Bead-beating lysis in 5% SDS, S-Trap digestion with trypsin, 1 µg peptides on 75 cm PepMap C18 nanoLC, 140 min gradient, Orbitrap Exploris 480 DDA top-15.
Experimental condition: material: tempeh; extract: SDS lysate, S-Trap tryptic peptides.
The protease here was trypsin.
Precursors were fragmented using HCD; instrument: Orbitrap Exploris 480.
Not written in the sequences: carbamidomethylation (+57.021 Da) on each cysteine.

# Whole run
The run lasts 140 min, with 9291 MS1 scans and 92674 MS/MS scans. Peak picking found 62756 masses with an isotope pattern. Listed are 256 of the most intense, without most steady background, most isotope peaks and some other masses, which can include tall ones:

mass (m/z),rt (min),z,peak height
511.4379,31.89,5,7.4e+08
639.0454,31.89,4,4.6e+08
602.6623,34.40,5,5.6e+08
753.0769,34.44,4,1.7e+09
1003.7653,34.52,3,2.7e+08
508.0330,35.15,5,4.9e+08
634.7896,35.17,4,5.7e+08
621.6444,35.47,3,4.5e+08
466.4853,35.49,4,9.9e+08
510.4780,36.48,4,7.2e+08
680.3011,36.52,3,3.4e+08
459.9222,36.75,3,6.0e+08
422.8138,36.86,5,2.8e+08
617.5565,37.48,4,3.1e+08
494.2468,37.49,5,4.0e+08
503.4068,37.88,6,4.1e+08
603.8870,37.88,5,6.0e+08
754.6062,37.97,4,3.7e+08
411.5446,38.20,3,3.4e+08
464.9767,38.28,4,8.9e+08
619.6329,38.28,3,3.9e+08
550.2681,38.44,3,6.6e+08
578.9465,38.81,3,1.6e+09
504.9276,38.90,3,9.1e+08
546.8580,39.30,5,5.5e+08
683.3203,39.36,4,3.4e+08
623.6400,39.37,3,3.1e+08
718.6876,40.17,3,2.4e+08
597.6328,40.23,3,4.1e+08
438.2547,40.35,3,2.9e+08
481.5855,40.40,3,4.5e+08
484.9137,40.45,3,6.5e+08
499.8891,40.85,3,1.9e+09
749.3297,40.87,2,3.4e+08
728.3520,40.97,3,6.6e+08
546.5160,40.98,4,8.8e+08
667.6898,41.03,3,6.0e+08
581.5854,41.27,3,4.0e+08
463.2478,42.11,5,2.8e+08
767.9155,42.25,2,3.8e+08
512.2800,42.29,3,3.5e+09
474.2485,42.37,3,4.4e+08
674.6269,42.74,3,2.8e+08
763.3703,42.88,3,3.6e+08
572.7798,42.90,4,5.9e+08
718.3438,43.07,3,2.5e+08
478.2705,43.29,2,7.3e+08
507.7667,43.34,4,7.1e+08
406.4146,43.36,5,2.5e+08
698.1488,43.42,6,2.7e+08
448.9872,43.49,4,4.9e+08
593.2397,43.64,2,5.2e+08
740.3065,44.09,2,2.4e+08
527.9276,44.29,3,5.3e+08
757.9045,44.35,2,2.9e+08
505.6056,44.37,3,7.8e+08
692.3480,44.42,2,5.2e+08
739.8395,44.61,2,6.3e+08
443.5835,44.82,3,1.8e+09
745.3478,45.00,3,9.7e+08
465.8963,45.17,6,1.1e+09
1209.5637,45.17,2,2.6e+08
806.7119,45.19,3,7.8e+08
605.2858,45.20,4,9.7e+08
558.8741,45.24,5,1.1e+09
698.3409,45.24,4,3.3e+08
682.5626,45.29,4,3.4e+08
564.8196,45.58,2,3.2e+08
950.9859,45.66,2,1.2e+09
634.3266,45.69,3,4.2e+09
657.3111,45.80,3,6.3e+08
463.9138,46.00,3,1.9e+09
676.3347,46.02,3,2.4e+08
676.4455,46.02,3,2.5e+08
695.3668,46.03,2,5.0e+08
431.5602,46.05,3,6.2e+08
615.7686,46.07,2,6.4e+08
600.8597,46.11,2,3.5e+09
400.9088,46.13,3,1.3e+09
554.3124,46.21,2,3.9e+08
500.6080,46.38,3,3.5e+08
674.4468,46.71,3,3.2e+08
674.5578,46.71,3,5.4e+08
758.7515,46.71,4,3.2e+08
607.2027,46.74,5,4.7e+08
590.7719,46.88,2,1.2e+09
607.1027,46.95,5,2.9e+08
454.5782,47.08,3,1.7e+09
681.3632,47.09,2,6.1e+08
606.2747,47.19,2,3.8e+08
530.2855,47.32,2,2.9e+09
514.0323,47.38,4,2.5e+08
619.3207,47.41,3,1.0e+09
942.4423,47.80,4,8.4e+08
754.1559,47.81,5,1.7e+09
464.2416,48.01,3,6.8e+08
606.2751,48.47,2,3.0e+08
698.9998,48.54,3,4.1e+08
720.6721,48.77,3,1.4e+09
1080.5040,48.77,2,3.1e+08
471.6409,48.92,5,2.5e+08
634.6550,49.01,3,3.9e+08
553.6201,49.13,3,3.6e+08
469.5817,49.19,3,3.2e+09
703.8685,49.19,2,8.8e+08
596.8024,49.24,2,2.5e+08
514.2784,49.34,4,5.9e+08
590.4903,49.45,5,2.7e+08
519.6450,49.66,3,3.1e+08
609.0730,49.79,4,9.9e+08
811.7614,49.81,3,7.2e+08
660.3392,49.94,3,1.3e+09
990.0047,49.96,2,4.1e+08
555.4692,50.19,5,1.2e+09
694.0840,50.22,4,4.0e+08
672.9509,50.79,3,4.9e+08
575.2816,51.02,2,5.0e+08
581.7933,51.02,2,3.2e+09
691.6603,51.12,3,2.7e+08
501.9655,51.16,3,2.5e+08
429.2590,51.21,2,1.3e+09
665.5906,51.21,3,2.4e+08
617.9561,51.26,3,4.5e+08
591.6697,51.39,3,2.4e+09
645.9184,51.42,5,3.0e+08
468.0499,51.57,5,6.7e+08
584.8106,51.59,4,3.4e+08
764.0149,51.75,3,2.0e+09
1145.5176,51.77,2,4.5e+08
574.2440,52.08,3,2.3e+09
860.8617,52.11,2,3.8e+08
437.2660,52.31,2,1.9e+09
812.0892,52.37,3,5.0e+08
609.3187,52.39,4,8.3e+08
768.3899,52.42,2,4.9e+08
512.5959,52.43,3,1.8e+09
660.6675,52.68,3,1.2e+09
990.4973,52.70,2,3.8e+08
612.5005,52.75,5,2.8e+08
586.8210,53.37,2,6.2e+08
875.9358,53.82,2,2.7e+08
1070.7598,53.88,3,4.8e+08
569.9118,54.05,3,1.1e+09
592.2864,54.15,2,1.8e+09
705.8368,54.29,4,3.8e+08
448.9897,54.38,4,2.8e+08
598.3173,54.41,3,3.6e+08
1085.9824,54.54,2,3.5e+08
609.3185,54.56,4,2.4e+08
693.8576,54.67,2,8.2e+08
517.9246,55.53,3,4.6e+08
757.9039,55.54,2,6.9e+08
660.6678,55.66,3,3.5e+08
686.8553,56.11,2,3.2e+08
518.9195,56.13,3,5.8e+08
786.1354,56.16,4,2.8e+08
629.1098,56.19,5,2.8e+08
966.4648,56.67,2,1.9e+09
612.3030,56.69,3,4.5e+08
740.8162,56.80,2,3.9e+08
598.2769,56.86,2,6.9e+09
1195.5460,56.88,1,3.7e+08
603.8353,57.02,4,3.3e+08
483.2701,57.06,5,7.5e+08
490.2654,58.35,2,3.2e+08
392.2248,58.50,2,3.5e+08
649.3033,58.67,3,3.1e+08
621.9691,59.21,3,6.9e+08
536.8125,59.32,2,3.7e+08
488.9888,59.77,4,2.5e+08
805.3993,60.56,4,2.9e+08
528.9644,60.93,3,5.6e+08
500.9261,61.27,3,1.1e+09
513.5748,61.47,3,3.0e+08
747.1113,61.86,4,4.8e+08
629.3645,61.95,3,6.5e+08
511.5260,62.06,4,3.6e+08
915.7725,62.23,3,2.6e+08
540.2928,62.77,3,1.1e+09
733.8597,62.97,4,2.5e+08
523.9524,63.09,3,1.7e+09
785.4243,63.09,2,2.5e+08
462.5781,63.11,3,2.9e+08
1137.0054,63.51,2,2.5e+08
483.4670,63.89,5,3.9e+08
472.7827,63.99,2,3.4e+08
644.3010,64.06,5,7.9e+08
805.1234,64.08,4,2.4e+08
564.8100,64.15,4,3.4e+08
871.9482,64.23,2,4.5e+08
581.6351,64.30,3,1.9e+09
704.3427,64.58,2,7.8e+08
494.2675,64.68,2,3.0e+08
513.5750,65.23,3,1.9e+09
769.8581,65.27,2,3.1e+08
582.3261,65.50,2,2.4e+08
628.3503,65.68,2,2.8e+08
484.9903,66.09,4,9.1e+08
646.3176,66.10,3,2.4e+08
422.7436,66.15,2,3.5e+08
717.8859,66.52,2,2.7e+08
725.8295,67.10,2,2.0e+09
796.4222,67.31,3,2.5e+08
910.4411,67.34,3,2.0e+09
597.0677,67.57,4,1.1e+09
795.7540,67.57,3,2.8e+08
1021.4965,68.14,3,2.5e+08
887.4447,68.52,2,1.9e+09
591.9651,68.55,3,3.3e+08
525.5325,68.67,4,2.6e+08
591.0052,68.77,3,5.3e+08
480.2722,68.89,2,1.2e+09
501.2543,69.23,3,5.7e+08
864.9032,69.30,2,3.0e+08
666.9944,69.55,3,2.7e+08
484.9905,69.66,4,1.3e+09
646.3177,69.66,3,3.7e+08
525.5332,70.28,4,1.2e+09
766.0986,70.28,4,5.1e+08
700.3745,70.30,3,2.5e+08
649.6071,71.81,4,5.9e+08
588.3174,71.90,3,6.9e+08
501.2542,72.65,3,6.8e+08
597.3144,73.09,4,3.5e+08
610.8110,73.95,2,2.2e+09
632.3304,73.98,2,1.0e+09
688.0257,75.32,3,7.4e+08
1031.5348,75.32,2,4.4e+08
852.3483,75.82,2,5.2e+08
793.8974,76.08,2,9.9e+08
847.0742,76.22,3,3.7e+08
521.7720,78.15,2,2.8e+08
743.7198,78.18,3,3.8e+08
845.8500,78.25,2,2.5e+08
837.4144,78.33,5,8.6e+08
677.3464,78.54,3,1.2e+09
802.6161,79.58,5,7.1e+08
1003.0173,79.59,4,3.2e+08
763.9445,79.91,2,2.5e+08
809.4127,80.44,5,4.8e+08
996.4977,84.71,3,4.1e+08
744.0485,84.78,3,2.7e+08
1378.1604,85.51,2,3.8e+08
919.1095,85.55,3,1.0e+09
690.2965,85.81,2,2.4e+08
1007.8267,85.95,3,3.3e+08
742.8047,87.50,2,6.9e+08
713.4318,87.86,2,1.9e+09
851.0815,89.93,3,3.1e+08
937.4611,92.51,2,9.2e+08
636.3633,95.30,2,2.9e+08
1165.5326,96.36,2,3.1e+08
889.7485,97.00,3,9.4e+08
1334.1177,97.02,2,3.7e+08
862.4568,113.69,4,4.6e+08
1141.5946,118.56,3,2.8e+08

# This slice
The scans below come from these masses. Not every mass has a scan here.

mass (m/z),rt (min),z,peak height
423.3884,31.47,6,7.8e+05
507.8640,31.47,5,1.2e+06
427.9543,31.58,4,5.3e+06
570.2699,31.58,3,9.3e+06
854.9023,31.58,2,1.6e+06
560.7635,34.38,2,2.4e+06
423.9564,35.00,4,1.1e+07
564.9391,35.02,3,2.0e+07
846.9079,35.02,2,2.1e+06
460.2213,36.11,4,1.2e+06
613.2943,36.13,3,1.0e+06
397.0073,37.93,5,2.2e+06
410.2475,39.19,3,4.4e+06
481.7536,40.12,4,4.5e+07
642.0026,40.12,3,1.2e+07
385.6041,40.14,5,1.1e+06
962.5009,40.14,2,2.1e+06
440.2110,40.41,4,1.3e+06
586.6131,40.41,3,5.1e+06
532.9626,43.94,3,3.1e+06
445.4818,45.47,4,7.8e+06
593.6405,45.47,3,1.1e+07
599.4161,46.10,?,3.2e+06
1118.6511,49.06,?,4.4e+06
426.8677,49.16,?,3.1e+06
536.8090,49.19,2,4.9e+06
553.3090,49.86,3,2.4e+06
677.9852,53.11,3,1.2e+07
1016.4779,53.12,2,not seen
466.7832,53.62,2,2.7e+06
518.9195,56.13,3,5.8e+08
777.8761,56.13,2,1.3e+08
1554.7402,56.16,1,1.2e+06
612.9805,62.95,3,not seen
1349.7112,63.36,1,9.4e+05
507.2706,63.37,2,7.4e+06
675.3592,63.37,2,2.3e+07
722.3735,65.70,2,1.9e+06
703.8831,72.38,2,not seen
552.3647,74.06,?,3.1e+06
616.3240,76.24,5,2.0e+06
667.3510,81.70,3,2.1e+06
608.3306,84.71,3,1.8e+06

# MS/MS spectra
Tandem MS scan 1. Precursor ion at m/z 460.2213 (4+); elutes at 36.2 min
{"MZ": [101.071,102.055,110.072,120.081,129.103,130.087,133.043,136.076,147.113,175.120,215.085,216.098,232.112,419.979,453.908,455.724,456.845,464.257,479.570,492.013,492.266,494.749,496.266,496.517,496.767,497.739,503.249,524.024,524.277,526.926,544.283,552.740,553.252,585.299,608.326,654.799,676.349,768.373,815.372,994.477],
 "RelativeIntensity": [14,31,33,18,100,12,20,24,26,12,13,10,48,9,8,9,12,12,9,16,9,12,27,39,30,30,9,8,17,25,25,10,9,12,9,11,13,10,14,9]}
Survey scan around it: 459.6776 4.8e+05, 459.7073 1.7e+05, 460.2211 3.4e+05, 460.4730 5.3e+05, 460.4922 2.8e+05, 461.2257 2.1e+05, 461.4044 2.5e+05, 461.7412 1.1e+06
Matched peaks:
147.11 → y1 +K
768.37 → y6
994.48 → y8 +PE
497.74 → y8²⁺
654.80 → y12²⁺
479.57 → y13³⁺ +K
503.25 → y14³⁺ +A
526.93 → y15³⁺ +A
129.10 → y1-H2O
130.09 → y1-NH3
553.25 → y10-NH3²⁺
133.04 → a1
232.11 → a2
455.72 → p-H2O⁴⁺
102.06 → immonium E
120.08 → immonium F
Best hit: CVAAKGEGAPECDKFAK
Chance of being right: 0.90

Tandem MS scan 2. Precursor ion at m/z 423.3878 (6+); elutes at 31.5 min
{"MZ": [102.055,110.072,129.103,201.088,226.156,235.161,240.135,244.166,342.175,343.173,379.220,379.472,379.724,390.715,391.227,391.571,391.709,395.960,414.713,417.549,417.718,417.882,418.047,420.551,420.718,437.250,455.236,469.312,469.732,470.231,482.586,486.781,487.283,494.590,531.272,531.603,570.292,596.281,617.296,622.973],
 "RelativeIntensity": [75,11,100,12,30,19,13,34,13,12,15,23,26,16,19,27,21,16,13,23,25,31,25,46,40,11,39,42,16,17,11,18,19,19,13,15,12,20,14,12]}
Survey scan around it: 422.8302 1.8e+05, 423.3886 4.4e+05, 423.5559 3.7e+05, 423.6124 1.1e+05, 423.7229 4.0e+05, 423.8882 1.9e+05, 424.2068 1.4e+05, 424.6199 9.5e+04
Matched peaks:
244.17 → y2 +PK
469.31 → y4 +PK
235.16 → y4²⁺
494.59 → y13³⁺
622.97 → b16³⁺
129.10 → y1-H2O
226.16 → y2-H2O
390.72 → y7-H2O²⁺
455.24 → y8-H2O²⁺
240.14 → b2-H2O
342.18 → b6-NH3²⁺
420.55 → p-NH3⁶⁺
102.06 → immonium E
420.72 → p-NH3⁶⁺ isotope
Best hit: KEANKEPEKPKEEAEEEAPKPK
Chance of being right: 0.60

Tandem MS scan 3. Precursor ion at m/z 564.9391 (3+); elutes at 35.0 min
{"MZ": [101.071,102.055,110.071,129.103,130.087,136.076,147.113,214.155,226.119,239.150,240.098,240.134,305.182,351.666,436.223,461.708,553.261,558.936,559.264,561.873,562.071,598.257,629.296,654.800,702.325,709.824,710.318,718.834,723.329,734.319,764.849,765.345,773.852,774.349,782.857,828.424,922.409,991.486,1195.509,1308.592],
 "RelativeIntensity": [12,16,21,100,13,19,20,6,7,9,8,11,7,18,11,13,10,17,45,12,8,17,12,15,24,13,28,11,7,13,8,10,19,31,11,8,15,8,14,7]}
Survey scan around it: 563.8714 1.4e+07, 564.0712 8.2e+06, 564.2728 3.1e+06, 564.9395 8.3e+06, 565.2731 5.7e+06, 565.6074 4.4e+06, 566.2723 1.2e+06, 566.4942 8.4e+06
Matched peaks:
147.11 → y1 +K
305.18 → y3 +GT
436.22 → y4 +M
702.33 → y6 +HE
351.67 → y6²⁺
922.41 → y8 +GY
461.71 → y8²⁺
1195.51 → y11 +GSE
598.26 → y11²⁺
1308.59 → y12 +L
654.80 → y12²⁺
718.83 → y13²⁺ +Q
782.86 → y14²⁺ +Q
828.42 → b8
991.49 → b9 +Y
629.30 → b11²⁺ +HE
723.33 → b13²⁺ +MG
773.85 → b14²⁺ +T
129.10 → y1-H2O
130.09 → y1-NH3
709.82 → y13-H2O²⁺
710.32 → y13-NH3²⁺
774.35 → y14-NH3²⁺
239.15 → b2-H2O
240.13 → b2-NH3
764.85 → b14-H2O²⁺
765.35 → b14-NH3²⁺
558.94 → p-H2O³⁺
559.26 → p-NH3³⁺
101.07 → immonium Q
102.06 → immonium E
110.07 → immonium H
136.08 → immonium Y
Best hit: KQQLGSEGYHEMGTK
Chance of being right: 0.99

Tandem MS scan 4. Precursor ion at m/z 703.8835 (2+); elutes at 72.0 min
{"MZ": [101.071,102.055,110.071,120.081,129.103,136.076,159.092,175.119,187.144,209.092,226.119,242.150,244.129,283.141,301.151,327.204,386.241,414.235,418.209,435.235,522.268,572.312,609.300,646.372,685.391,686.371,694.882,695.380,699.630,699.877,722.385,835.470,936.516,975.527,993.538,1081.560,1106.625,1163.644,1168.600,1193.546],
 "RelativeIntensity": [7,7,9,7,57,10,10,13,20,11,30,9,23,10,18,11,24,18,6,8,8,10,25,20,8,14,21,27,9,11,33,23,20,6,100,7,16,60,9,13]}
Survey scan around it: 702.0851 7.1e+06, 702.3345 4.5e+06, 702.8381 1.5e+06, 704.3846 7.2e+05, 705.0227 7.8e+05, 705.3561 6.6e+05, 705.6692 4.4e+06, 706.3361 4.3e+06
Matched peaks:
175.12 → y1 +R
435.24 → y3 +PY
522.27 → y4 +S
609.30 → y5 +S
722.39 → y6 +I
835.47 → y7 +I
936.52 → y8 +T
993.54 → y9 +G
1106.63 → y10 +I
1163.64 → y11 +G
646.37 → y12²⁺ +K
244.13 → b2 +DK
301.15 → b3 +G
414.24 → b4 +I
685.39 → b7 +GTI
418.21 → y3-NH3
975.53 → y9-H2O
226.12 → b2-H2O
283.14 → b3-H2O
386.24 → a4
694.88 → p-H2O²⁺
695.38 → p-NH3²⁺
136.08 → immonium Y
Best hit: DKGIGTIISSPYR
Chance of being right: 0.99

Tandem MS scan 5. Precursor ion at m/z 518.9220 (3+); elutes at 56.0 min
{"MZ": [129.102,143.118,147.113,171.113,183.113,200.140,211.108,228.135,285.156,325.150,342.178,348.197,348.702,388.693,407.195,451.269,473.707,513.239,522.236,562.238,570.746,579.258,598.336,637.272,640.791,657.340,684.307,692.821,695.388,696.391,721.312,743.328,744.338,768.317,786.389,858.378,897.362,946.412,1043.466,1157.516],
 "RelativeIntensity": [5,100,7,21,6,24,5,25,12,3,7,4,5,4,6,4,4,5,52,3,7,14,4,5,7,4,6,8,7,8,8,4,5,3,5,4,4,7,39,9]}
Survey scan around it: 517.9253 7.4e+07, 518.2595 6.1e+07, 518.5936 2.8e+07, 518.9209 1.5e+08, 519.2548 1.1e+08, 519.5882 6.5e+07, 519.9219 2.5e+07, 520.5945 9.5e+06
Matched peaks:
147.11 → y1 +K
407.20 → y3 +ME
657.34 → y5 +HI
786.39 → y6 +E
946.41 → y7 +C
473.71 → y7²⁺
1043.47 → y8 +P
522.24 → y8²⁺
1157.52 → y9 +N
579.26 → y9²⁺
692.82 → y11²⁺ +NL
171.11 → b2 +GI
285.16 → b3 +N
129.10 → y1-H2O
570.75 → y9-NH3²⁺
684.31 → y11-NH3²⁺
143.12 → a2
513.24 → p-NH3³⁺
200.14 → IN-CO internal
228.14 → IN internal
342.18 → NLN internal
637.27 → PCEHI internal
768.32 → PCEHIM internal
Best hit: GINLNPCEHIMEK
Chance of being right: 0.99
Likely interfering peptide: VREDENNPFYLR, 3+, precursor 517.92. Ions: y3 451.27, y4 598.34, y5 695.39, b6 743.33

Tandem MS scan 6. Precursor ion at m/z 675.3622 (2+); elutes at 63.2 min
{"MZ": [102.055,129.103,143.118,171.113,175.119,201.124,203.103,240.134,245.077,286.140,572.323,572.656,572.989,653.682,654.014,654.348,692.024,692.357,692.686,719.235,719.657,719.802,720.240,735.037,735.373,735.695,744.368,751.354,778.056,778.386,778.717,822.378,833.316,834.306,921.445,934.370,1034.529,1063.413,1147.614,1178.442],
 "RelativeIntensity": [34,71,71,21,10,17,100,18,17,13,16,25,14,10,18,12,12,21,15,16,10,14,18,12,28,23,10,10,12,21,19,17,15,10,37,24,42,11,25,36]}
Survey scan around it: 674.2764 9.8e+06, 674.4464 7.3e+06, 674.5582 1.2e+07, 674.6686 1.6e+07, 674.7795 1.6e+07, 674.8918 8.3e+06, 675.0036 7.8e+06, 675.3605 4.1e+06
Matched peaks:
203.10 → y2 +PS
171.11 → b2 +AV
286.14 → b3 +D
822.38 → b8
921.45 → b9 +V
1034.53 → b10 +I
1147.61 → b11 +L
143.12 → a2
102.06 → immonium E
Best hit: AVDAQHEAVILPS
Chance of being right: 0.99

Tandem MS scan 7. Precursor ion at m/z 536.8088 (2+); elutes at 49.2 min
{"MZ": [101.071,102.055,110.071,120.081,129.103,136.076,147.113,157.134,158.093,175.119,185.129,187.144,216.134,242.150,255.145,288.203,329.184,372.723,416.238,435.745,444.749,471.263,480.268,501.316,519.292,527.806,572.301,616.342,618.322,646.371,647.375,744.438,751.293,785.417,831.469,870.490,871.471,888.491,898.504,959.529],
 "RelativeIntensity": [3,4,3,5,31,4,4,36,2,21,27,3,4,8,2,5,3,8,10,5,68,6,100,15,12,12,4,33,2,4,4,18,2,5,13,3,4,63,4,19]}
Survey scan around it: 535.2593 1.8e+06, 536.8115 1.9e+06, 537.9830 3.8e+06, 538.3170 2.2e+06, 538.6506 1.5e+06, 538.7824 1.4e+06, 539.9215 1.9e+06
Matched peaks:
175.12 → y1 +R
288.20 → y2 +I
501.32 → y4 +NV
616.34 → y5 +D
744.44 → y6 +K
372.72 → y6²⁺
831.47 → y7 +S
416.24 → y7²⁺
888.49 → y8 +G
444.75 → y8²⁺
959.53 → y9 +A
480.27 → y9²⁺
185.13 → b2 +LA
242.15 → b3 +G
329.18 → b4 +S
572.30 → b6 +KD
785.42 → b8 +NV
898.50 → b9 +I
158.09 → y1-NH3
871.47 → y8-NH3
435.75 → y8-H2O²⁺
471.26 → y9-H2O²⁺
157.13 → a2
527.81 → p-H2O²⁺
216.13 → SK internal
Best hit: LAGSKDNVIR
Chance of being right: 0.99

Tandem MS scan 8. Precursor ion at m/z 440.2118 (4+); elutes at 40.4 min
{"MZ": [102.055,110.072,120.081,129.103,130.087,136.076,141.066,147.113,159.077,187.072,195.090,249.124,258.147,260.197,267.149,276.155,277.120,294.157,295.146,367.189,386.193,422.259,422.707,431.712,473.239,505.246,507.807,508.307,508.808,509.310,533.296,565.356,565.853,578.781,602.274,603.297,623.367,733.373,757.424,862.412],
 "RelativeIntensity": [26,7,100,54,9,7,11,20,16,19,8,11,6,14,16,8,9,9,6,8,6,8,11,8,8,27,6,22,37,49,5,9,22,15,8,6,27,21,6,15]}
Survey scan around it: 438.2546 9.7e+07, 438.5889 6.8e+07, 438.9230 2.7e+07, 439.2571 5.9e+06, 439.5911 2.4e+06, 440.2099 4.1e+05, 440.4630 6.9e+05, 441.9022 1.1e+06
Matched peaks:
147.11 → y1 +K
276.16 → y2 +E
533.30 → y4 +KE
267.15 → y4²⁺
733.37 → y6 +AE
367.19 → y6²⁺
862.41 → y7 +E
431.71 → y7²⁺
505.25 → y8²⁺ +F
578.78 → y9²⁺ +F
386.19 → y9³⁺
473.24 → b5
602.27 → b6 +E
129.10 → y1-H2O
130.09 → y1-NH3
258.15 → y2-H2O
422.71 → y7-H2O²⁺
159.08 → GE-CO internal
187.07 → GE internal
249.12 → EF-CO internal
277.12 → EF internal
295.15 → FF internal
102.06 → immonium E
120.08 → immonium F
Best hit: TKGEGEFFEAEKEEK
Chance of being right: 0.98

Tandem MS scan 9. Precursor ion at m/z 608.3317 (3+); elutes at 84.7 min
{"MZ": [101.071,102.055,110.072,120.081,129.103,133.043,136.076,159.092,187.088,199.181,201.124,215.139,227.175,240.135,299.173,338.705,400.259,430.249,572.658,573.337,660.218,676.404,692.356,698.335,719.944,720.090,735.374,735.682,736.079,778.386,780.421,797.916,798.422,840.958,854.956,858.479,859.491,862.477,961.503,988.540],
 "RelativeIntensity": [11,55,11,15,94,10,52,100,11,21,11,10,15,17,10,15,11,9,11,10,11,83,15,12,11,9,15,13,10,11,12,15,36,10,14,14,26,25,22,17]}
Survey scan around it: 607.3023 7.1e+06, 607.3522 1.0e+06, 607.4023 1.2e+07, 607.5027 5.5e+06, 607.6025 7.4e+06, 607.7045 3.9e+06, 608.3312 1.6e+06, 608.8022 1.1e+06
Matched peaks:
676.40 → y6
338.71 → y6²⁺
862.48 → y7 +W
400.26 → b4
798.42 → b8
961.50 → b9 +Y
129.10 → y1-H2O
201.12 → y2-NH3
780.42 → b8-H2O
215.14 → TL internal
120.08 → immonium F
136.08 → immonium Y
159.09 → immonium W
Best hit: TAKVPVDSYWPTLFAK
Chance of being right: 0.90

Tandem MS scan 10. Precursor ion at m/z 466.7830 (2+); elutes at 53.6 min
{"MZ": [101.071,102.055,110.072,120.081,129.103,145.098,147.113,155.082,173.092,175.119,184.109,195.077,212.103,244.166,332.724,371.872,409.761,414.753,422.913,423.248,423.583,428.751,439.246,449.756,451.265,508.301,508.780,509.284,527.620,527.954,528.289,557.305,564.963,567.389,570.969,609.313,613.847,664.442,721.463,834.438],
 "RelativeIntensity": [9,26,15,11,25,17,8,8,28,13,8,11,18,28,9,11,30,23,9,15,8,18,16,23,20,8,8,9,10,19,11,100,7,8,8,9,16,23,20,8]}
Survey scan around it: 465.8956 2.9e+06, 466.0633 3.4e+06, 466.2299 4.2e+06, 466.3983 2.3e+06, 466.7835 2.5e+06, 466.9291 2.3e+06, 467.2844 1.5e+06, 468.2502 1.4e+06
Matched peaks:
147.11 → y1 +K
244.17 → y2 +P
567.39 → y5 +PIL
664.44 → y6 +P
332.72 → y6²⁺
721.46 → y7 +G
409.76 → y8²⁺ +P
212.10 → b2 +NP
129.10 → y1-H2O
195.08 → b2-NH3
184.11 → a2
Best hit: NPGPPILPK
Chance of being right: 0.99

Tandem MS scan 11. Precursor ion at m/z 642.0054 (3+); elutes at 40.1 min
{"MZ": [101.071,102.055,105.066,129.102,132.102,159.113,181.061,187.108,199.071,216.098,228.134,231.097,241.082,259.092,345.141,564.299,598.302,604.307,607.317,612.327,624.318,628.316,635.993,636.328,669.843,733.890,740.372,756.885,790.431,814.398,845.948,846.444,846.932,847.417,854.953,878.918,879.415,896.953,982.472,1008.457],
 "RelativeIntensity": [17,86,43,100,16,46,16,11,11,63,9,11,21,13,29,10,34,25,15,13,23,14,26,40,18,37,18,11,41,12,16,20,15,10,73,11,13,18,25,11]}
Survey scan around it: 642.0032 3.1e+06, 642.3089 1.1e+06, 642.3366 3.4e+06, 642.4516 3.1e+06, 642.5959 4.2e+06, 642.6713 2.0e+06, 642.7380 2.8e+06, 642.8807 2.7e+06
Matched peaks:
132.10 → y1 +L
740.37 → y6
982.47 → y9 +GGQ
612.33 → y11²⁺ +KL
669.84 → y12²⁺ +D
733.89 → y13²⁺ +K
790.43 → y14²⁺ +L
854.95 → y15²⁺ +E
216.10 → b2 +SQ
345.14 → b3 +E
896.95 → b16²⁺
845.95 → y15-H2O²⁺
846.44 → y15-NH3²⁺
199.07 → b2-NH3
635.99 → p-H2O³⁺
636.33 → p-NH3³⁺
228.13 → LGG internal
101.07 → immonium Q
102.06 → immonium E
Best hit: SQELKDKLGGQHRDAEL
Chance of being right: 0.99

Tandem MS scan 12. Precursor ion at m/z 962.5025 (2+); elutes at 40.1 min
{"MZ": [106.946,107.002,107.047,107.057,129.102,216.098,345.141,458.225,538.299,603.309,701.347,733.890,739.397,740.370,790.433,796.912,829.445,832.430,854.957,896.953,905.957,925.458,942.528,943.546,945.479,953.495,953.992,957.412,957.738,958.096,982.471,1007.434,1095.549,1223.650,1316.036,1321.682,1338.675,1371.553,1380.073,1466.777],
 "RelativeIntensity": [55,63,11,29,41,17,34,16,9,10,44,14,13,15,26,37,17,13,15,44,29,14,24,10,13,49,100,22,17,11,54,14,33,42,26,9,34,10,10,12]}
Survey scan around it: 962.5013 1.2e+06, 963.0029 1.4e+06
Same neutral mass as scan 11, in a different charge state and at about the same time. Shared peaks include that scan's b2, b3, b16²⁺, y6, y9, y13²⁺, y14²⁺ and y15²⁺.
Matched peaks:
603.31 → y5
740.37 → y6 +H
925.46 → y8 +GQ
982.47 → y9 +G
1095.55 → y10 +L
1223.65 → y11 +K
1338.68 → y12 +D
1466.78 → y13 +K
733.89 → y13²⁺
790.43 → y14²⁺ +L
854.96 → y15²⁺ +E
216.10 → b2 +SQ
345.14 → b3 +E
458.23 → b4 +L
701.35 → b6 +KD
829.45 → b7 +K
942.53 → b8 +L
1321.68 → b12
739.40 → b13²⁺ +R
796.91 → b14²⁺ +D
832.43 → b15²⁺ +A
896.95 → b16²⁺ +E
953.50 → p-H2O²⁺
953.99 → p-NH3²⁺
Best hit: SQELKDKLGGQHRDAEL
Chance of being right: 0.99

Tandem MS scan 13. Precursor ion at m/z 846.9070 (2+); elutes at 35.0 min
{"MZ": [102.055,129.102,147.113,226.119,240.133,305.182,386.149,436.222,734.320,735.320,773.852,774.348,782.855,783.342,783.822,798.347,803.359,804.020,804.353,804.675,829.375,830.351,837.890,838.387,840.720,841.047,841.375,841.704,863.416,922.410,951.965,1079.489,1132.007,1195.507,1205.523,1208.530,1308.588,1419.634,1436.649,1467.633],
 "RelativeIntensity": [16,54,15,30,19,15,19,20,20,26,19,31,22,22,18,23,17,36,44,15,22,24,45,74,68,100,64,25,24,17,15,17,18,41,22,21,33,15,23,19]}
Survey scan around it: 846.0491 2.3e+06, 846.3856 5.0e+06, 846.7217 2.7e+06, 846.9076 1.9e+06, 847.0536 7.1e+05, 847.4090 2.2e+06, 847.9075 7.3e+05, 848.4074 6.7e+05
The same neutral mass as scan 3, in a different charge state and at about the same time. Recurring here: scan 3's b14²⁺, y1, y3, y4, y8, y11, y12 and y14²⁺.
Matched peaks:
147.11 → y1 +K
305.18 → y3 +GT
436.22 → y4 +M
922.41 → y8
1195.51 → y11 +GSE
1308.59 → y12 +L
1436.65 → y13 +Q
782.86 → y14²⁺ +Q
773.85 → b14²⁺
129.10 → y1-H2O
1419.63 → y13-NH3
774.35 → y14-NH3²⁺
240.13 → b2-NH3
838.39 → p-NH3²⁺
102.06 → immonium E
Best hit: KQQLGSEGYHEMGTK
Chance of being right: 0.99

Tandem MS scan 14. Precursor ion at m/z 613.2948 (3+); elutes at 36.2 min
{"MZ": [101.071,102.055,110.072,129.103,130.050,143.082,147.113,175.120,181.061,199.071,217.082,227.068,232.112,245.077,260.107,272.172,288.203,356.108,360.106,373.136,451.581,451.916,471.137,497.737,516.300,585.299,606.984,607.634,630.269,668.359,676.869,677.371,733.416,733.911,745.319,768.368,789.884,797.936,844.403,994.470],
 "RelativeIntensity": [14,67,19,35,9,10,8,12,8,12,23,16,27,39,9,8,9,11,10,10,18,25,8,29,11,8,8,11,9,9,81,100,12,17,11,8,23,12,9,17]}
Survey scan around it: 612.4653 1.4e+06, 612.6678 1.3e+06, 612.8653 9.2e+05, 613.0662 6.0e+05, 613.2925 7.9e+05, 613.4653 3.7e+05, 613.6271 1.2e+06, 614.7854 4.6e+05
Same neutral mass as scan 1, in a different charge state and at about the same time. The peaks in common include scan 1's y1, y6, y8 and y8²⁺.
Matched peaks:
147.11 → y1 +K
768.37 → y6
994.47 → y8 +PE
497.74 → y8²⁺
789.88 → y15²⁺
260.11 → b2 +CV
844.40 → b9
129.10 → y1-H2O
232.11 → a2
102.06 → immonium E
Best hit: CVAAKGEGAPECDKFAK
Chance of being right: 0.90

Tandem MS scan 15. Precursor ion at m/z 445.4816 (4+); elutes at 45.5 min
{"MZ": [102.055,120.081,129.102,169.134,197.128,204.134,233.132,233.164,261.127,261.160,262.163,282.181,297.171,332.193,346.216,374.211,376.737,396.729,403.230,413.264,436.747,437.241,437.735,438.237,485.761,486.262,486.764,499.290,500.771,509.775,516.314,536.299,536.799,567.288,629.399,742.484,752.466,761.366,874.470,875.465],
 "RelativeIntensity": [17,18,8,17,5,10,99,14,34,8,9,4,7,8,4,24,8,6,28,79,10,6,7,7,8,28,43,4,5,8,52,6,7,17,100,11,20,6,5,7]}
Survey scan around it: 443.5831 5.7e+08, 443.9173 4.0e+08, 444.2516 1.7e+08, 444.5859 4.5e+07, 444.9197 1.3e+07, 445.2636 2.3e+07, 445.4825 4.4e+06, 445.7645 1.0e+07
Matched peaks:
396.73 → y6²⁺
297.17 → y7³⁺ +P
509.78 → y8²⁺ +E
567.29 → y9²⁺ +D
761.37 → b7
500.77 → y8-H2O²⁺
499.29 → b5-H2O
102.06 → immonium E
120.08 → immonium F
Best hit: KTISSEDEPFNLRSR
Chance of being right: 0.90

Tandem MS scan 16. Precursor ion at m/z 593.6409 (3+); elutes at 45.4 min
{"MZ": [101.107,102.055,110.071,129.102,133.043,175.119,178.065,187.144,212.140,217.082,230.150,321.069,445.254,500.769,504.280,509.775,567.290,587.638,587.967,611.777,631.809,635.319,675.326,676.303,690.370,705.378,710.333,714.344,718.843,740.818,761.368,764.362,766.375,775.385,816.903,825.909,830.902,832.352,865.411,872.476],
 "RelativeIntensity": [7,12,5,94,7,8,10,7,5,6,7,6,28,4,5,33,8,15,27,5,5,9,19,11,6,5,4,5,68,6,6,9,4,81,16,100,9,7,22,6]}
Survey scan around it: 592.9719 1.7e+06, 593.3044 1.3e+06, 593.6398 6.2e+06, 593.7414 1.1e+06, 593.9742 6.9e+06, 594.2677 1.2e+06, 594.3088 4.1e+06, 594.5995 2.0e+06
Same neutral mass as scan 15, at another charge and at about the same time. Recurring here: scan 15's b7, y8²⁺ and y9²⁺.
Matched peaks:
175.12 → y1 +R
445.25 → y7²⁺
509.78 → y8²⁺ +E
567.29 → y9²⁺ +D
631.81 → y10²⁺ +E
675.33 → y11²⁺ +S
718.84 → y12²⁺ +S
775.39 → y13²⁺ +I
825.91 → y14²⁺ +T
230.15 → b2 +KT
761.37 → b7
872.48 → y7-NH3
500.77 → y8-H2O²⁺
710.33 → y12-NH3²⁺
766.38 → y13-H2O²⁺
816.90 → y14-H2O²⁺
212.14 → b2-H2O
101.11 → a1
587.64 → p-H2O³⁺
587.97 → p-NH3³⁺
217.08 → SE internal
102.06 → immonium E
Best hit: KTISSEDEPFNLRSR
Chance of being right: 0.99

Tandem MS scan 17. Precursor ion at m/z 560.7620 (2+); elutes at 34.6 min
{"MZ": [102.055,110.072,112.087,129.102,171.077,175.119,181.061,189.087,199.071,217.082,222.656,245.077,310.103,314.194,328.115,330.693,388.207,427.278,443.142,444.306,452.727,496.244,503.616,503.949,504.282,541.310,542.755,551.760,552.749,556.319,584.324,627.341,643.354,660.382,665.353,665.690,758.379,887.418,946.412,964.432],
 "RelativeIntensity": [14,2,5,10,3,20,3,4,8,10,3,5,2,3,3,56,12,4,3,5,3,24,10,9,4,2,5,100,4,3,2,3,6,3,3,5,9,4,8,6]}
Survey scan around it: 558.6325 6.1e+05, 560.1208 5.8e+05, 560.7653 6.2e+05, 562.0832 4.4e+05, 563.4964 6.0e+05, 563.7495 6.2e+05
Matched peaks:
175.12 → y1 +R
444.31 → y3 +LR
660.38 → y5 +SE
330.69 → y5²⁺
388.21 → y6²⁺ +D
452.73 → y7²⁺ +E
496.24 → y8²⁺ +S
217.08 → b2 +ES
946.41 → b8
314.19 → y2-NH3
427.28 → y3-NH3
556.32 → y4-NH3
643.35 → y5-NH3
758.38 → y6-NH3
887.42 → y7-NH3
199.07 → b2-H2O
328.12 → b3-H2O
443.14 → b4-H2O
102.06 → a1
189.09 → a2
551.76 → p-H2O²⁺
245.08 → ED internal
112.09 → immonium R-NH3
Best hit: ESEDSELRR
Chance of being right: 0.99

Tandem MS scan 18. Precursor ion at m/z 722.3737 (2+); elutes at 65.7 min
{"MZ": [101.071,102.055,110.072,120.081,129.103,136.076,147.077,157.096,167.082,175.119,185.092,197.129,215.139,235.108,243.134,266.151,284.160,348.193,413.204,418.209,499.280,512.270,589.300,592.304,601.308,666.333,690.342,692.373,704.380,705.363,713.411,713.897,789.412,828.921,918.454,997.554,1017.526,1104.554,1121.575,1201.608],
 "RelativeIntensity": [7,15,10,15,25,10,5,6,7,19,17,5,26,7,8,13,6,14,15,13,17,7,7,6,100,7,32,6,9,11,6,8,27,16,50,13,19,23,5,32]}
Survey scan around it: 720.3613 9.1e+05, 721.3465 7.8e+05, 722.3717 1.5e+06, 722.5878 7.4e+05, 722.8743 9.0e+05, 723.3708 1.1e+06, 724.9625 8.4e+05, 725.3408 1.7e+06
Matched peaks:
175.12 → y1 +R
589.30 → y5
690.34 → y6 +T
789.41 → y7 +V
918.45 → y8 +E
1017.53 → y9 +V
1104.55 → y10 +S
1201.61 → y11 +P
601.31 → y11²⁺
243.13 → b2 +EL
592.30 → y11-H2O²⁺
102.06 → a1
215.14 → a2
129.10 → GV-CO internal
157.10 → GV internal
167.08 → PS-H2O internal
185.09 → PS internal
266.15 → PSV-H2O internal
284.16 → PSV internal
413.20 → PSVE internal
512.27 → PSVEV internal
Best hit: ELPSVEVTEEGVR
Chance of being right: 0.99

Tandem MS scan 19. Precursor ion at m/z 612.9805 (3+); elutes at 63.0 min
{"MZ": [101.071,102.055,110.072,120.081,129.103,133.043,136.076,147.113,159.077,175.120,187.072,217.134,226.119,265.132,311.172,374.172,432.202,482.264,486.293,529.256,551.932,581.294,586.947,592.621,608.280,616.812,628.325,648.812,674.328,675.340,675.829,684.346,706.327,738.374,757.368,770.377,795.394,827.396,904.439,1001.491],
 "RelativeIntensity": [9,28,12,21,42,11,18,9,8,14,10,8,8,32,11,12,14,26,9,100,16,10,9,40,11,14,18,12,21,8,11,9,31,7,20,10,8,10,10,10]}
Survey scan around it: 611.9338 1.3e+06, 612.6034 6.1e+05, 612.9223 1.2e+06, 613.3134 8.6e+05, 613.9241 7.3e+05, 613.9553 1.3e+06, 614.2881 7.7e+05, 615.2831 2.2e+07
Matched peaks:
147.11 → y1 +K
486.29 → y4 +PEL
684.35 → y11²⁺
187.07 → b2 +EG
129.10 → y1-H2O
675.34 → y11-H2O²⁺
675.83 → y11-NH3²⁺
581.29 → b6-NH3
102.06 → a1
159.08 → a2
101.07 → immonium Q
110.07 → immonium H
Best hit: EGGLIQTWNSQHPELK
Chance of being right: 0.60

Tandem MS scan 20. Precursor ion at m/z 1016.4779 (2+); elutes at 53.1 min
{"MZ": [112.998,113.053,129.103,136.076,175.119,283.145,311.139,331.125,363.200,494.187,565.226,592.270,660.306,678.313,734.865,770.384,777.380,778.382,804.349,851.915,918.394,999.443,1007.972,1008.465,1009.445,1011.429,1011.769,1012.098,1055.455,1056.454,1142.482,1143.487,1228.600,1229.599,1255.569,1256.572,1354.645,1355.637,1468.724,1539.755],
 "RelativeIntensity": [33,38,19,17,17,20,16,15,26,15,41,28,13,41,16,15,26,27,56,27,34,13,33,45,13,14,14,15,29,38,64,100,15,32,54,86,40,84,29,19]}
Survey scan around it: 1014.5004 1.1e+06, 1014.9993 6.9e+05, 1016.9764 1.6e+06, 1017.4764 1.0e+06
Matched peaks:
175.12 → y1 +R
363.20 → y3 +TS
592.27 → y5 +ND
804.35 → y7 +PD
918.39 → y8 +N
1055.46 → y9 +H
1142.48 → y10 +S
1255.57 → y11 +I
1354.65 → y12 +V
331.13 → b4
494.19 → b5 +Y
565.23 → b6 +A
678.31 → b7 +I
777.38 → b8 +V
1228.60 → b12
660.31 → b7-H2O
136.08 → immonium Y
778.38 → b8 isotope
1056.45 → y9 isotope
Best hit: ASGDYAIVISHNPDNDTSR
Chance of being right: 0.99

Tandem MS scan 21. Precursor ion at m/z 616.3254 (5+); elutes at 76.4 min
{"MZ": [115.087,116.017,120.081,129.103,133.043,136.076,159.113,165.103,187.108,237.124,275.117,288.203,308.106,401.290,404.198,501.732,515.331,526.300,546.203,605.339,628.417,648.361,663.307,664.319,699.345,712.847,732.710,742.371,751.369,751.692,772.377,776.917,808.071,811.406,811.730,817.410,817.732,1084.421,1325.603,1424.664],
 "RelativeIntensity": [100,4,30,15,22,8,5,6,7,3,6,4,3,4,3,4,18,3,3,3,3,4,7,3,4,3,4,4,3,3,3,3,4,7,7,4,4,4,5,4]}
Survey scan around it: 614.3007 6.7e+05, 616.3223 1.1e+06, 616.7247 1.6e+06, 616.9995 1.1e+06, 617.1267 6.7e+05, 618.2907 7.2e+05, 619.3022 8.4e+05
Matched peaks:
288.20 → y2 +LR
401.29 → y3 +I
515.33 → y4 +N
628.42 → y5 +I
664.32 → b12²⁺
751.37 → b20³⁺
817.41 → b22³⁺ +PT
699.35 → b13-NH3²⁺
187.11 → a2
120.08 → immonium F
136.08 → immonium Y
Best hit: VDANEEKNKDLASQYDVKGFPTINILR
Chance of being right: 0.60

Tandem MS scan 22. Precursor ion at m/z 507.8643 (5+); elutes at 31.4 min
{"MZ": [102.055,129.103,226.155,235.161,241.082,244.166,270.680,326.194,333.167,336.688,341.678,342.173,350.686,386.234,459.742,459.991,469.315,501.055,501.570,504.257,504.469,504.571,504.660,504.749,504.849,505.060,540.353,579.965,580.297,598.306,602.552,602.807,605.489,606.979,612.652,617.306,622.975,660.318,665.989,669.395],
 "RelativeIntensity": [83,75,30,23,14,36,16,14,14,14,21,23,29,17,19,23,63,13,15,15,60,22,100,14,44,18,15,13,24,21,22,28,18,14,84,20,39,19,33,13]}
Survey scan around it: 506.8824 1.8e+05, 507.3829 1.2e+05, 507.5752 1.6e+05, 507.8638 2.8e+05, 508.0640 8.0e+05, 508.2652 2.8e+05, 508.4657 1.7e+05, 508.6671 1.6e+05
Matched peaks:
244.17 → y2 +PK
469.32 → y4 +PK
235.16 → y4²⁺
540.35 → y5 +A
270.68 → y5²⁺
669.40 → y6 +E
580.30 → y15³⁺
612.65 → y16³⁺ +P
350.69 → b6²⁺
579.97 → b15³⁺
622.98 → b16³⁺ +E
665.99 → b17³⁺ +E
129.10 → y1-H2O
226.16 → y2-H2O
326.19 → y6-H2O²⁺
341.68 → b6-H2O²⁺
342.17 → b6-NH3²⁺
102.06 → immonium E
Best hit: KEANKEPEKPKEEAEEEAPKPK
Chance of being right: 0.90

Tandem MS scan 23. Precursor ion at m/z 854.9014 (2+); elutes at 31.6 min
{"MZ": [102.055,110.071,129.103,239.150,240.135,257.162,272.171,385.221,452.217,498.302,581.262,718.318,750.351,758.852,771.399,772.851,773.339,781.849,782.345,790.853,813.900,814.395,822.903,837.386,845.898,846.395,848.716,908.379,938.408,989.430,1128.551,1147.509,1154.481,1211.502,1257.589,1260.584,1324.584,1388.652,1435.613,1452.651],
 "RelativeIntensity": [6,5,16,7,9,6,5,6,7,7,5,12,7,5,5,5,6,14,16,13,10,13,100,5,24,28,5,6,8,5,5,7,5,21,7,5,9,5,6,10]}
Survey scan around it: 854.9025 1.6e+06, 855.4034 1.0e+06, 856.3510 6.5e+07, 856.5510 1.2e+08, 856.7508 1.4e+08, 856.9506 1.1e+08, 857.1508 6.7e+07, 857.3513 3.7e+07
Relative to scan 13, the neutral mass is about 15.99 Da heavier. Moved by the same mass, divided by the ion's charge: that scan's b14²⁺ to 781.85, y4 to 452.22, y8 to 938.41, y11 to 1211.50, y12 to 1324.58.
Matched peaks:
452.22 → y4
581.26 → y5 +E
718.32 → y6 +H
938.41 → y8 +GY
1154.48 → y10 +SE
1211.50 → y11 +G
1324.58 → y12 +L
1452.65 → y13 +Q
790.85 → y14²⁺ +Q
257.16 → b2 +KQ
385.22 → b3 +Q
498.30 → b4 +L
771.40 → b7 +GSE
1128.55 → b10 +GYH
1257.59 → b11 +E
781.85 → b14²⁺ +M(ox)GT
129.10 → y1-H2O
1147.51 → y11-CH4SO
1260.58 → y12-CH4SO
1388.65 → y13-CH4SO
1435.61 → y13-NH3
758.85 → y14-CH4SO²⁺
782.35 → y14-NH3²⁺
239.15 → b2-H2O
240.14 → b2-NH3
772.85 → b14-H2O²⁺
773.34 → b14-NH3²⁺
822.90 → p-CH4SO²⁺
845.90 → p-H2O²⁺
846.40 → p-NH3²⁺
102.06 → immonium E
110.07 → immonium H
Best hit: KQQLGSEGYHEM(ox)GTK
Chance of being right: 0.99

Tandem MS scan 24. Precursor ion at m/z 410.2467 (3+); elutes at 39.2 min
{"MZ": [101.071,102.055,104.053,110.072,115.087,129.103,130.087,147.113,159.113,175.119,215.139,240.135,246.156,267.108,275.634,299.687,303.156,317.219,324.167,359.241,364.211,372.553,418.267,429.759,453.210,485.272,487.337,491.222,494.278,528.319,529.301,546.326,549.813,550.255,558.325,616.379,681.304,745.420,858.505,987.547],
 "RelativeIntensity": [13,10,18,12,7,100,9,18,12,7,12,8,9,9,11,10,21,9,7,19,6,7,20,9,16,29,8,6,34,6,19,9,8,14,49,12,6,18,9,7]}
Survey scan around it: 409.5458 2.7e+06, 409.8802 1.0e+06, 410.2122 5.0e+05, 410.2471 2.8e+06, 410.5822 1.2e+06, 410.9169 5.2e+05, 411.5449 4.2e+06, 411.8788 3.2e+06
Matched peaks:
175.12 → y1 +R
246.16 → y2 +A
359.24 → y3 +L
487.34 → y4 +K
616.38 → y5 +E
745.42 → y6 +E
858.51 → y7 +I
429.76 → y7²⁺
987.55 → y8 +E
494.28 → y8²⁺
558.33 → y9²⁺ +K
372.55 → y9³⁺
299.69 → y5-H2O²⁺
364.21 → y6-H2O²⁺
485.27 → y8-H2O²⁺
549.81 → y9-NH3²⁺
102.06 → immonium E
Best hit: LKEIEEKLAR
Chance of being right: 0.99
Likely interfering peptide: SVHEPMQTGLK, 3+, precursor 409.55. Ions: y1 147.11, y3 317.22, b3 324.17, y4 418.27, b4 453.21, y5 546.33, b6 681.30

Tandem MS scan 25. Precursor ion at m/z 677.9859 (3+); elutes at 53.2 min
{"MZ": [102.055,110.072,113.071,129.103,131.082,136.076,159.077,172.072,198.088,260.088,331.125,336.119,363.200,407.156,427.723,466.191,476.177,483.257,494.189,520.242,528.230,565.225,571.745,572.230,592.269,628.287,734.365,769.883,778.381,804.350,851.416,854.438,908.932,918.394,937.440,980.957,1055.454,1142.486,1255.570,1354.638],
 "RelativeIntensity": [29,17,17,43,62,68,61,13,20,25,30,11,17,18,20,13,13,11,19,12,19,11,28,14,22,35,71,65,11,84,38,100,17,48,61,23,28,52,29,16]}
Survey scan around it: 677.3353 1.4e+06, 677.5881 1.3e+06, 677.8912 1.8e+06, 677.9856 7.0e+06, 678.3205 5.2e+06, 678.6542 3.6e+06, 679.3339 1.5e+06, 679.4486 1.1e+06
The same neutral mass as scan 20, in a different charge state and at about the same time. The peaks in common include that scan's y3, y5, y7, y8, y9, y10, y11 and y12.
Matched peaks:
363.20 → y3 +TSR
592.27 → y5 +ND
804.35 → y7 +PD
918.39 → y8 +N
1055.45 → y9 +H
528.23 → y9²⁺
1142.49 → y10 +S
571.75 → y10²⁺
1255.57 → y11 +I
628.29 → y11²⁺
1354.64 → y12 +V
734.37 → y13²⁺ +I
769.88 → y14²⁺ +A
851.42 → y15²⁺ +Y
908.93 → y16²⁺ +D
937.44 → y17²⁺ +G
980.96 → y18²⁺ +S
159.08 → b2 +AS
331.13 → b4 +GD
494.19 → b5 +Y
565.23 → b6 +A
198.09 → b3-H2O
476.18 → b5-H2O
131.08 → a2
466.19 → a5
260.09 → SGD internal
336.12 → GDY internal
407.16 → GDYA internal
110.07 → immonium H
136.08 → immonium Y
Best hit: ASGDYAIVISHNPDNDTSR
Chance of being right: 0.99

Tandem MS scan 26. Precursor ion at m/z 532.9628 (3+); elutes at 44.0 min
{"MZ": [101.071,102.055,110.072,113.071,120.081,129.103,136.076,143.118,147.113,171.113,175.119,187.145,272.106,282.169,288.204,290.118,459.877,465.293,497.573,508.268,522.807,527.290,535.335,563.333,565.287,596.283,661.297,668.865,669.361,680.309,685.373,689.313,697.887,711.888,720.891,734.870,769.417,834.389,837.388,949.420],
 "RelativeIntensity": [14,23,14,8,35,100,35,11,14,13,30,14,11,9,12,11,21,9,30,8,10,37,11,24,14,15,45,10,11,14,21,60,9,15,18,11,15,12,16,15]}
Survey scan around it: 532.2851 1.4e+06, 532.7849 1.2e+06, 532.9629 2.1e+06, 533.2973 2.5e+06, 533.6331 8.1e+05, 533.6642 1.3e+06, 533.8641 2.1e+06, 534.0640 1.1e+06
Matched peaks:
175.12 → y1 +R
685.37 → y11²⁺
720.89 → y12²⁺ +A
535.34 → b5
711.89 → b12²⁺
527.29 → p-NH3³⁺
102.06 → immonium E
120.08 → immonium F
Best hit: RAPPLLNRNFNER
Chance of being right: 0.90

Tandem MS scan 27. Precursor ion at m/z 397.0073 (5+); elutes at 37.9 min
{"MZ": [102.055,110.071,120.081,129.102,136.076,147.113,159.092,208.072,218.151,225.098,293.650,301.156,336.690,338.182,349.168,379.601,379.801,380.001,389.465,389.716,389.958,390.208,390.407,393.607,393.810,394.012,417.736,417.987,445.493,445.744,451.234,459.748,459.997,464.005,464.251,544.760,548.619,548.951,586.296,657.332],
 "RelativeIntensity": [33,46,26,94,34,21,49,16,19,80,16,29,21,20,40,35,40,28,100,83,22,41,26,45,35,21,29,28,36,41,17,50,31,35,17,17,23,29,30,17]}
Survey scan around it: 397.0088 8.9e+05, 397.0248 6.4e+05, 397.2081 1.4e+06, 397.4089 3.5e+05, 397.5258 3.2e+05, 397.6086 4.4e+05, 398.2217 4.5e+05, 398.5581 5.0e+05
Matched peaks:
147.11 → y1 +K
218.15 → y2 +A
586.30 → y6
293.65 → y6²⁺
657.33 → y7 +A
451.23 → y9²⁺ +PF
301.16 → y9³⁺
548.62 → y15³⁺
379.60 → y17⁵⁺ +HL
225.10 → b2 +SH
338.18 → b3 +L
129.10 → y1-H2O
102.06 → immonium E
110.07 → immonium H
120.08 → immonium F
159.09 → immonium W
379.80 → y17⁵⁺ isotope
380.00 → y17⁵⁺ 2nd isotope
548.95 → y15³⁺ isotope
Best hit: SHLGNEWKKPFAGSSHAK
Chance of being right: 0.90

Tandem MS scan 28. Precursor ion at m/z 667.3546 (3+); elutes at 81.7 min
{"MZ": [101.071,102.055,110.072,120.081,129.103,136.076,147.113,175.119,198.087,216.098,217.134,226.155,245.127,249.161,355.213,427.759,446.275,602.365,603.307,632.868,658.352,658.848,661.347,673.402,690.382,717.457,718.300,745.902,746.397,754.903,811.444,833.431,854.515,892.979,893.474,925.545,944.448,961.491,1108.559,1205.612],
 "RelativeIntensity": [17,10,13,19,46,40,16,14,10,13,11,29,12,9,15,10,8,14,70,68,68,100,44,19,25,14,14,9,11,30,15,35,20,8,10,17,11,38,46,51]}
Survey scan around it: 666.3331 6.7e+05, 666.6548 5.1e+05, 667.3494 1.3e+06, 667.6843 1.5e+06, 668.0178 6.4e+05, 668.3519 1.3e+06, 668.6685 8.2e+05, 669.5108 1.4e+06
Matched peaks:
147.11 → y1 +K
717.46 → y7
854.52 → y8 +H
427.76 → y8²⁺
925.55 → y9 +A
632.87 → y12²⁺ +PEL
690.38 → y13²⁺ +D
754.90 → y14²⁺ +E
811.44 → y15²⁺ +L
892.98 → y16²⁺ +Y
216.10 → b2 +QS
129.10 → y1-H2O
745.90 → y14-H2O²⁺
746.40 → y14-NH3²⁺
198.09 → b2-H2O
718.30 → b6-H2O
101.07 → a1
661.35 → p-H2O³⁺
102.06 → immonium E
110.07 → immonium H
136.08 → immonium Y
893.47 → y16²⁺ isotope
Best hit: QSYLEDPELAHAVSLSLK
Chance of being right: 0.99

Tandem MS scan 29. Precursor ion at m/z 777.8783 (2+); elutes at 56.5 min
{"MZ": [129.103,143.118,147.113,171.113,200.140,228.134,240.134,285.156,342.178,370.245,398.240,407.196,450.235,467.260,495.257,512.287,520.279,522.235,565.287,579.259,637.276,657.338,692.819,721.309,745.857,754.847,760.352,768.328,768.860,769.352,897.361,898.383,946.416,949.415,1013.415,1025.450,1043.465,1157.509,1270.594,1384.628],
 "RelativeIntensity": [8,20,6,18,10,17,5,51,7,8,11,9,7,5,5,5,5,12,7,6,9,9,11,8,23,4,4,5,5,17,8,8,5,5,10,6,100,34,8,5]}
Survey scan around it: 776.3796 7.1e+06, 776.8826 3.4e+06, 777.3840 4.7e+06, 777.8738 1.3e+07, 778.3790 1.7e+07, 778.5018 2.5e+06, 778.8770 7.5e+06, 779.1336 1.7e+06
The same neutral mass as scan 5, at another charge and at about the same time. The peaks in common include that scan's y3, y5, y7, y8, y8²⁺, y9, y9²⁺ and y11²⁺.
Matched peaks:
147.11 → y1 +K
407.20 → y3 +ME
520.28 → y4 +I
657.34 → y5 +H
946.42 → y7 +CE
1043.47 → y8 +P
522.24 → y8²⁺
1157.51 → y9 +N
579.26 → y9²⁺
1270.59 → y10 +L
1384.63 → y11 +N
692.82 → y11²⁺
171.11 → b2 +GI
285.16 → b3 +N
398.24 → b4 +L
512.29 → b5 +N
129.10 → y1-H2O
1025.45 → y8-H2O
495.26 → b5-NH3
143.12 → a2
370.25 → a4
768.86 → p-H2O²⁺
200.14 → IN-CO internal
228.13 → IN internal
342.18 → NLN internal
637.28 → PCEHI internal
Best hit: GINLNPCEHIMEK
Chance of being right: 0.99

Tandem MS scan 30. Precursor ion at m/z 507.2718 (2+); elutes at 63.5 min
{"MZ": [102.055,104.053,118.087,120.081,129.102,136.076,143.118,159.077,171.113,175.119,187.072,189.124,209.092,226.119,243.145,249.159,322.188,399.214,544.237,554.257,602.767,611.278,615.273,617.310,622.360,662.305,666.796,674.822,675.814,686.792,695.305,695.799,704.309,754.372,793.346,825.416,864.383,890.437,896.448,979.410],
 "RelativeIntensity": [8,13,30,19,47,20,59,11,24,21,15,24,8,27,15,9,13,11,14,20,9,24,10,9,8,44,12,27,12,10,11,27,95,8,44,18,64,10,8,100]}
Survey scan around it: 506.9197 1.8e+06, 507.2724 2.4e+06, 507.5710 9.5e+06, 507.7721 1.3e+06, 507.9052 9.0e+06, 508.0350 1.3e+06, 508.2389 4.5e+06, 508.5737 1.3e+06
Matched peaks:
118.09 → y1 +V
189.12 → y2 +A
754.37 → b6
825.42 → b7 +A
896.45 → b8 +A
171.11 → y2-H2O
120.08 → immonium F
136.08 → immonium Y
Best hit: LSKDYFAAV
Chance of being right: 0.90

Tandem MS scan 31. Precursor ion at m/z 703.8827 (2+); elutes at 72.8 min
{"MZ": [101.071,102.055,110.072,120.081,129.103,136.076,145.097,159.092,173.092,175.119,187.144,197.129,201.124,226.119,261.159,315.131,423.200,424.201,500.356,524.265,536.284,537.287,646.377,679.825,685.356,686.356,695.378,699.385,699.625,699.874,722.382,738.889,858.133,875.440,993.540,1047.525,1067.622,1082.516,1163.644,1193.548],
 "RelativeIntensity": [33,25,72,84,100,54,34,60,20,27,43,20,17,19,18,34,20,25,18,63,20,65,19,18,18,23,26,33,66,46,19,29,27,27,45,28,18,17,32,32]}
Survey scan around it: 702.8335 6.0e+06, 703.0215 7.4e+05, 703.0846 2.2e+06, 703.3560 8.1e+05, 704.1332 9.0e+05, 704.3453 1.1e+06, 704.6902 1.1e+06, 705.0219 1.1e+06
The same precursor as scan 4. Shared peaks include scan 4's y1, y6, y9, y11 and y12²⁺.
Matched peaks:
175.12 → y1 +R
722.38 → y6
993.54 → y9 +GTI
1163.64 → y11 +GI
646.38 → y12²⁺ +K
226.12 → b2-H2O
695.38 → p-NH3²⁺
136.08 → immonium Y
Best hit: DKGIGTIISSPYR
Chance of being right: 0.85

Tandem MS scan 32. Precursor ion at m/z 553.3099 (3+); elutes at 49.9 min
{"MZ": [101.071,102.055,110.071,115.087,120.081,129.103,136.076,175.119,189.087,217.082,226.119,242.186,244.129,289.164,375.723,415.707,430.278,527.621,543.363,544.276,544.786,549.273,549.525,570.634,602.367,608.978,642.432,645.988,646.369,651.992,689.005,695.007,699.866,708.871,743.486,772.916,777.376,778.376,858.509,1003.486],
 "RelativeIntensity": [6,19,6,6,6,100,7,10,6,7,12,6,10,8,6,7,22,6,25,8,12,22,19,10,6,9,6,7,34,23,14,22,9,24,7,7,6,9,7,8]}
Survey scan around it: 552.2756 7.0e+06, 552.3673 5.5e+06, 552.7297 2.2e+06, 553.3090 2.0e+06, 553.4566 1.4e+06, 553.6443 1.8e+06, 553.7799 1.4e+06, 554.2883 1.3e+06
Matched peaks:
175.12 → y1 +R
430.28 → y4 +GVV
543.36 → y5 +L
642.43 → y6 +V
743.49 → y7 +T
858.51 → y8 +D
708.87 → y13²⁺
772.92 → y14²⁺ +K
242.19 → b2 +LK
699.87 → y13-H2O²⁺
549.27 → b10-H2O²⁺
102.06 → immonium E
Best hit: LKEDADKDTVLGVVR
Chance of being right: 0.99

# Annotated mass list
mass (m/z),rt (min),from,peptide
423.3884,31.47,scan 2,KEANKEPEKPKEEAEEEAPKPK (uncertain)
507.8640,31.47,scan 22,KEANKEPEKPKEEAEEEAPKPK
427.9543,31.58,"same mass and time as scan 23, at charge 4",KQQLGSEGYHEM(ox)GTK
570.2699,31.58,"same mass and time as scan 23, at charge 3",KQQLGSEGYHEM(ox)GTK
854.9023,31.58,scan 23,KQQLGSEGYHEM(ox)GTK
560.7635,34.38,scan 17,ESEDSELRR
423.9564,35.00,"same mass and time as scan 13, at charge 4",KQQLGSEGYHEMGTK
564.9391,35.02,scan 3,KQQLGSEGYHEMGTK
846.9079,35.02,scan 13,KQQLGSEGYHEMGTK
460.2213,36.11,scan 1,CVAAKGEGAPECDKFAK
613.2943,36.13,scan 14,CVAAKGEGAPECDKFAK
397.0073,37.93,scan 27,SHLGNEWKKPFAGSSHAK
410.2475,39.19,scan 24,LKEIEEKLAR
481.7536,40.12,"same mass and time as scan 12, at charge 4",SQELKDKLGGQHRDAEL
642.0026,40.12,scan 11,SQELKDKLGGQHRDAEL
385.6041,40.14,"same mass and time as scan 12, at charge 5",SQELKDKLGGQHRDAEL
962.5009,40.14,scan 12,SQELKDKLGGQHRDAEL
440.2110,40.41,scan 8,TKGEGEFFEAEKEEK
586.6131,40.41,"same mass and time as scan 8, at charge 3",TKGEGEFFEAEKEEK
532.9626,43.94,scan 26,RAPPLLNRNFNER
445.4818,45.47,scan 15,KTISSEDEPFNLRSR
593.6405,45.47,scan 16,KTISSEDEPFNLRSR
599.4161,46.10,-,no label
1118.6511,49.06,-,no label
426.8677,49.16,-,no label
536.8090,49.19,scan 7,LAGSKDNVIR
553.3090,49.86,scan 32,LKEDADKDTVLGVVR
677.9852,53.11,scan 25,ASGDYAIVISHNPDNDTSR
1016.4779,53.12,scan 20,ASGDYAIVISHNPDNDTSR
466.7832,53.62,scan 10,NPGPPILPK
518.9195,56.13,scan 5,GINLNPCEHIMEK
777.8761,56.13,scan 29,GINLNPCEHIMEK
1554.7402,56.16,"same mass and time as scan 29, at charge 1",GINLNPCEHIMEK
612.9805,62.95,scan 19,EGGLIQTWNSQHPELK (uncertain)
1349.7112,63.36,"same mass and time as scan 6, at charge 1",AVDAQHEAVILPS
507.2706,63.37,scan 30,LSKDYFAAV
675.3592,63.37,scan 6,AVDAQHEAVILPS
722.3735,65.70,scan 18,ELPSVEVTEEGVR
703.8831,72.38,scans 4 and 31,DKGIGTIISSPYR
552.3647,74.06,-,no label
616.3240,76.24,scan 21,VDANEEKNKDLASQYDVKGFPTINILR (uncertain)
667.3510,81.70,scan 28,QSYLEDPELAHAVSLSLK
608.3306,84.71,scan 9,TAKVPVDSYWPTLFAK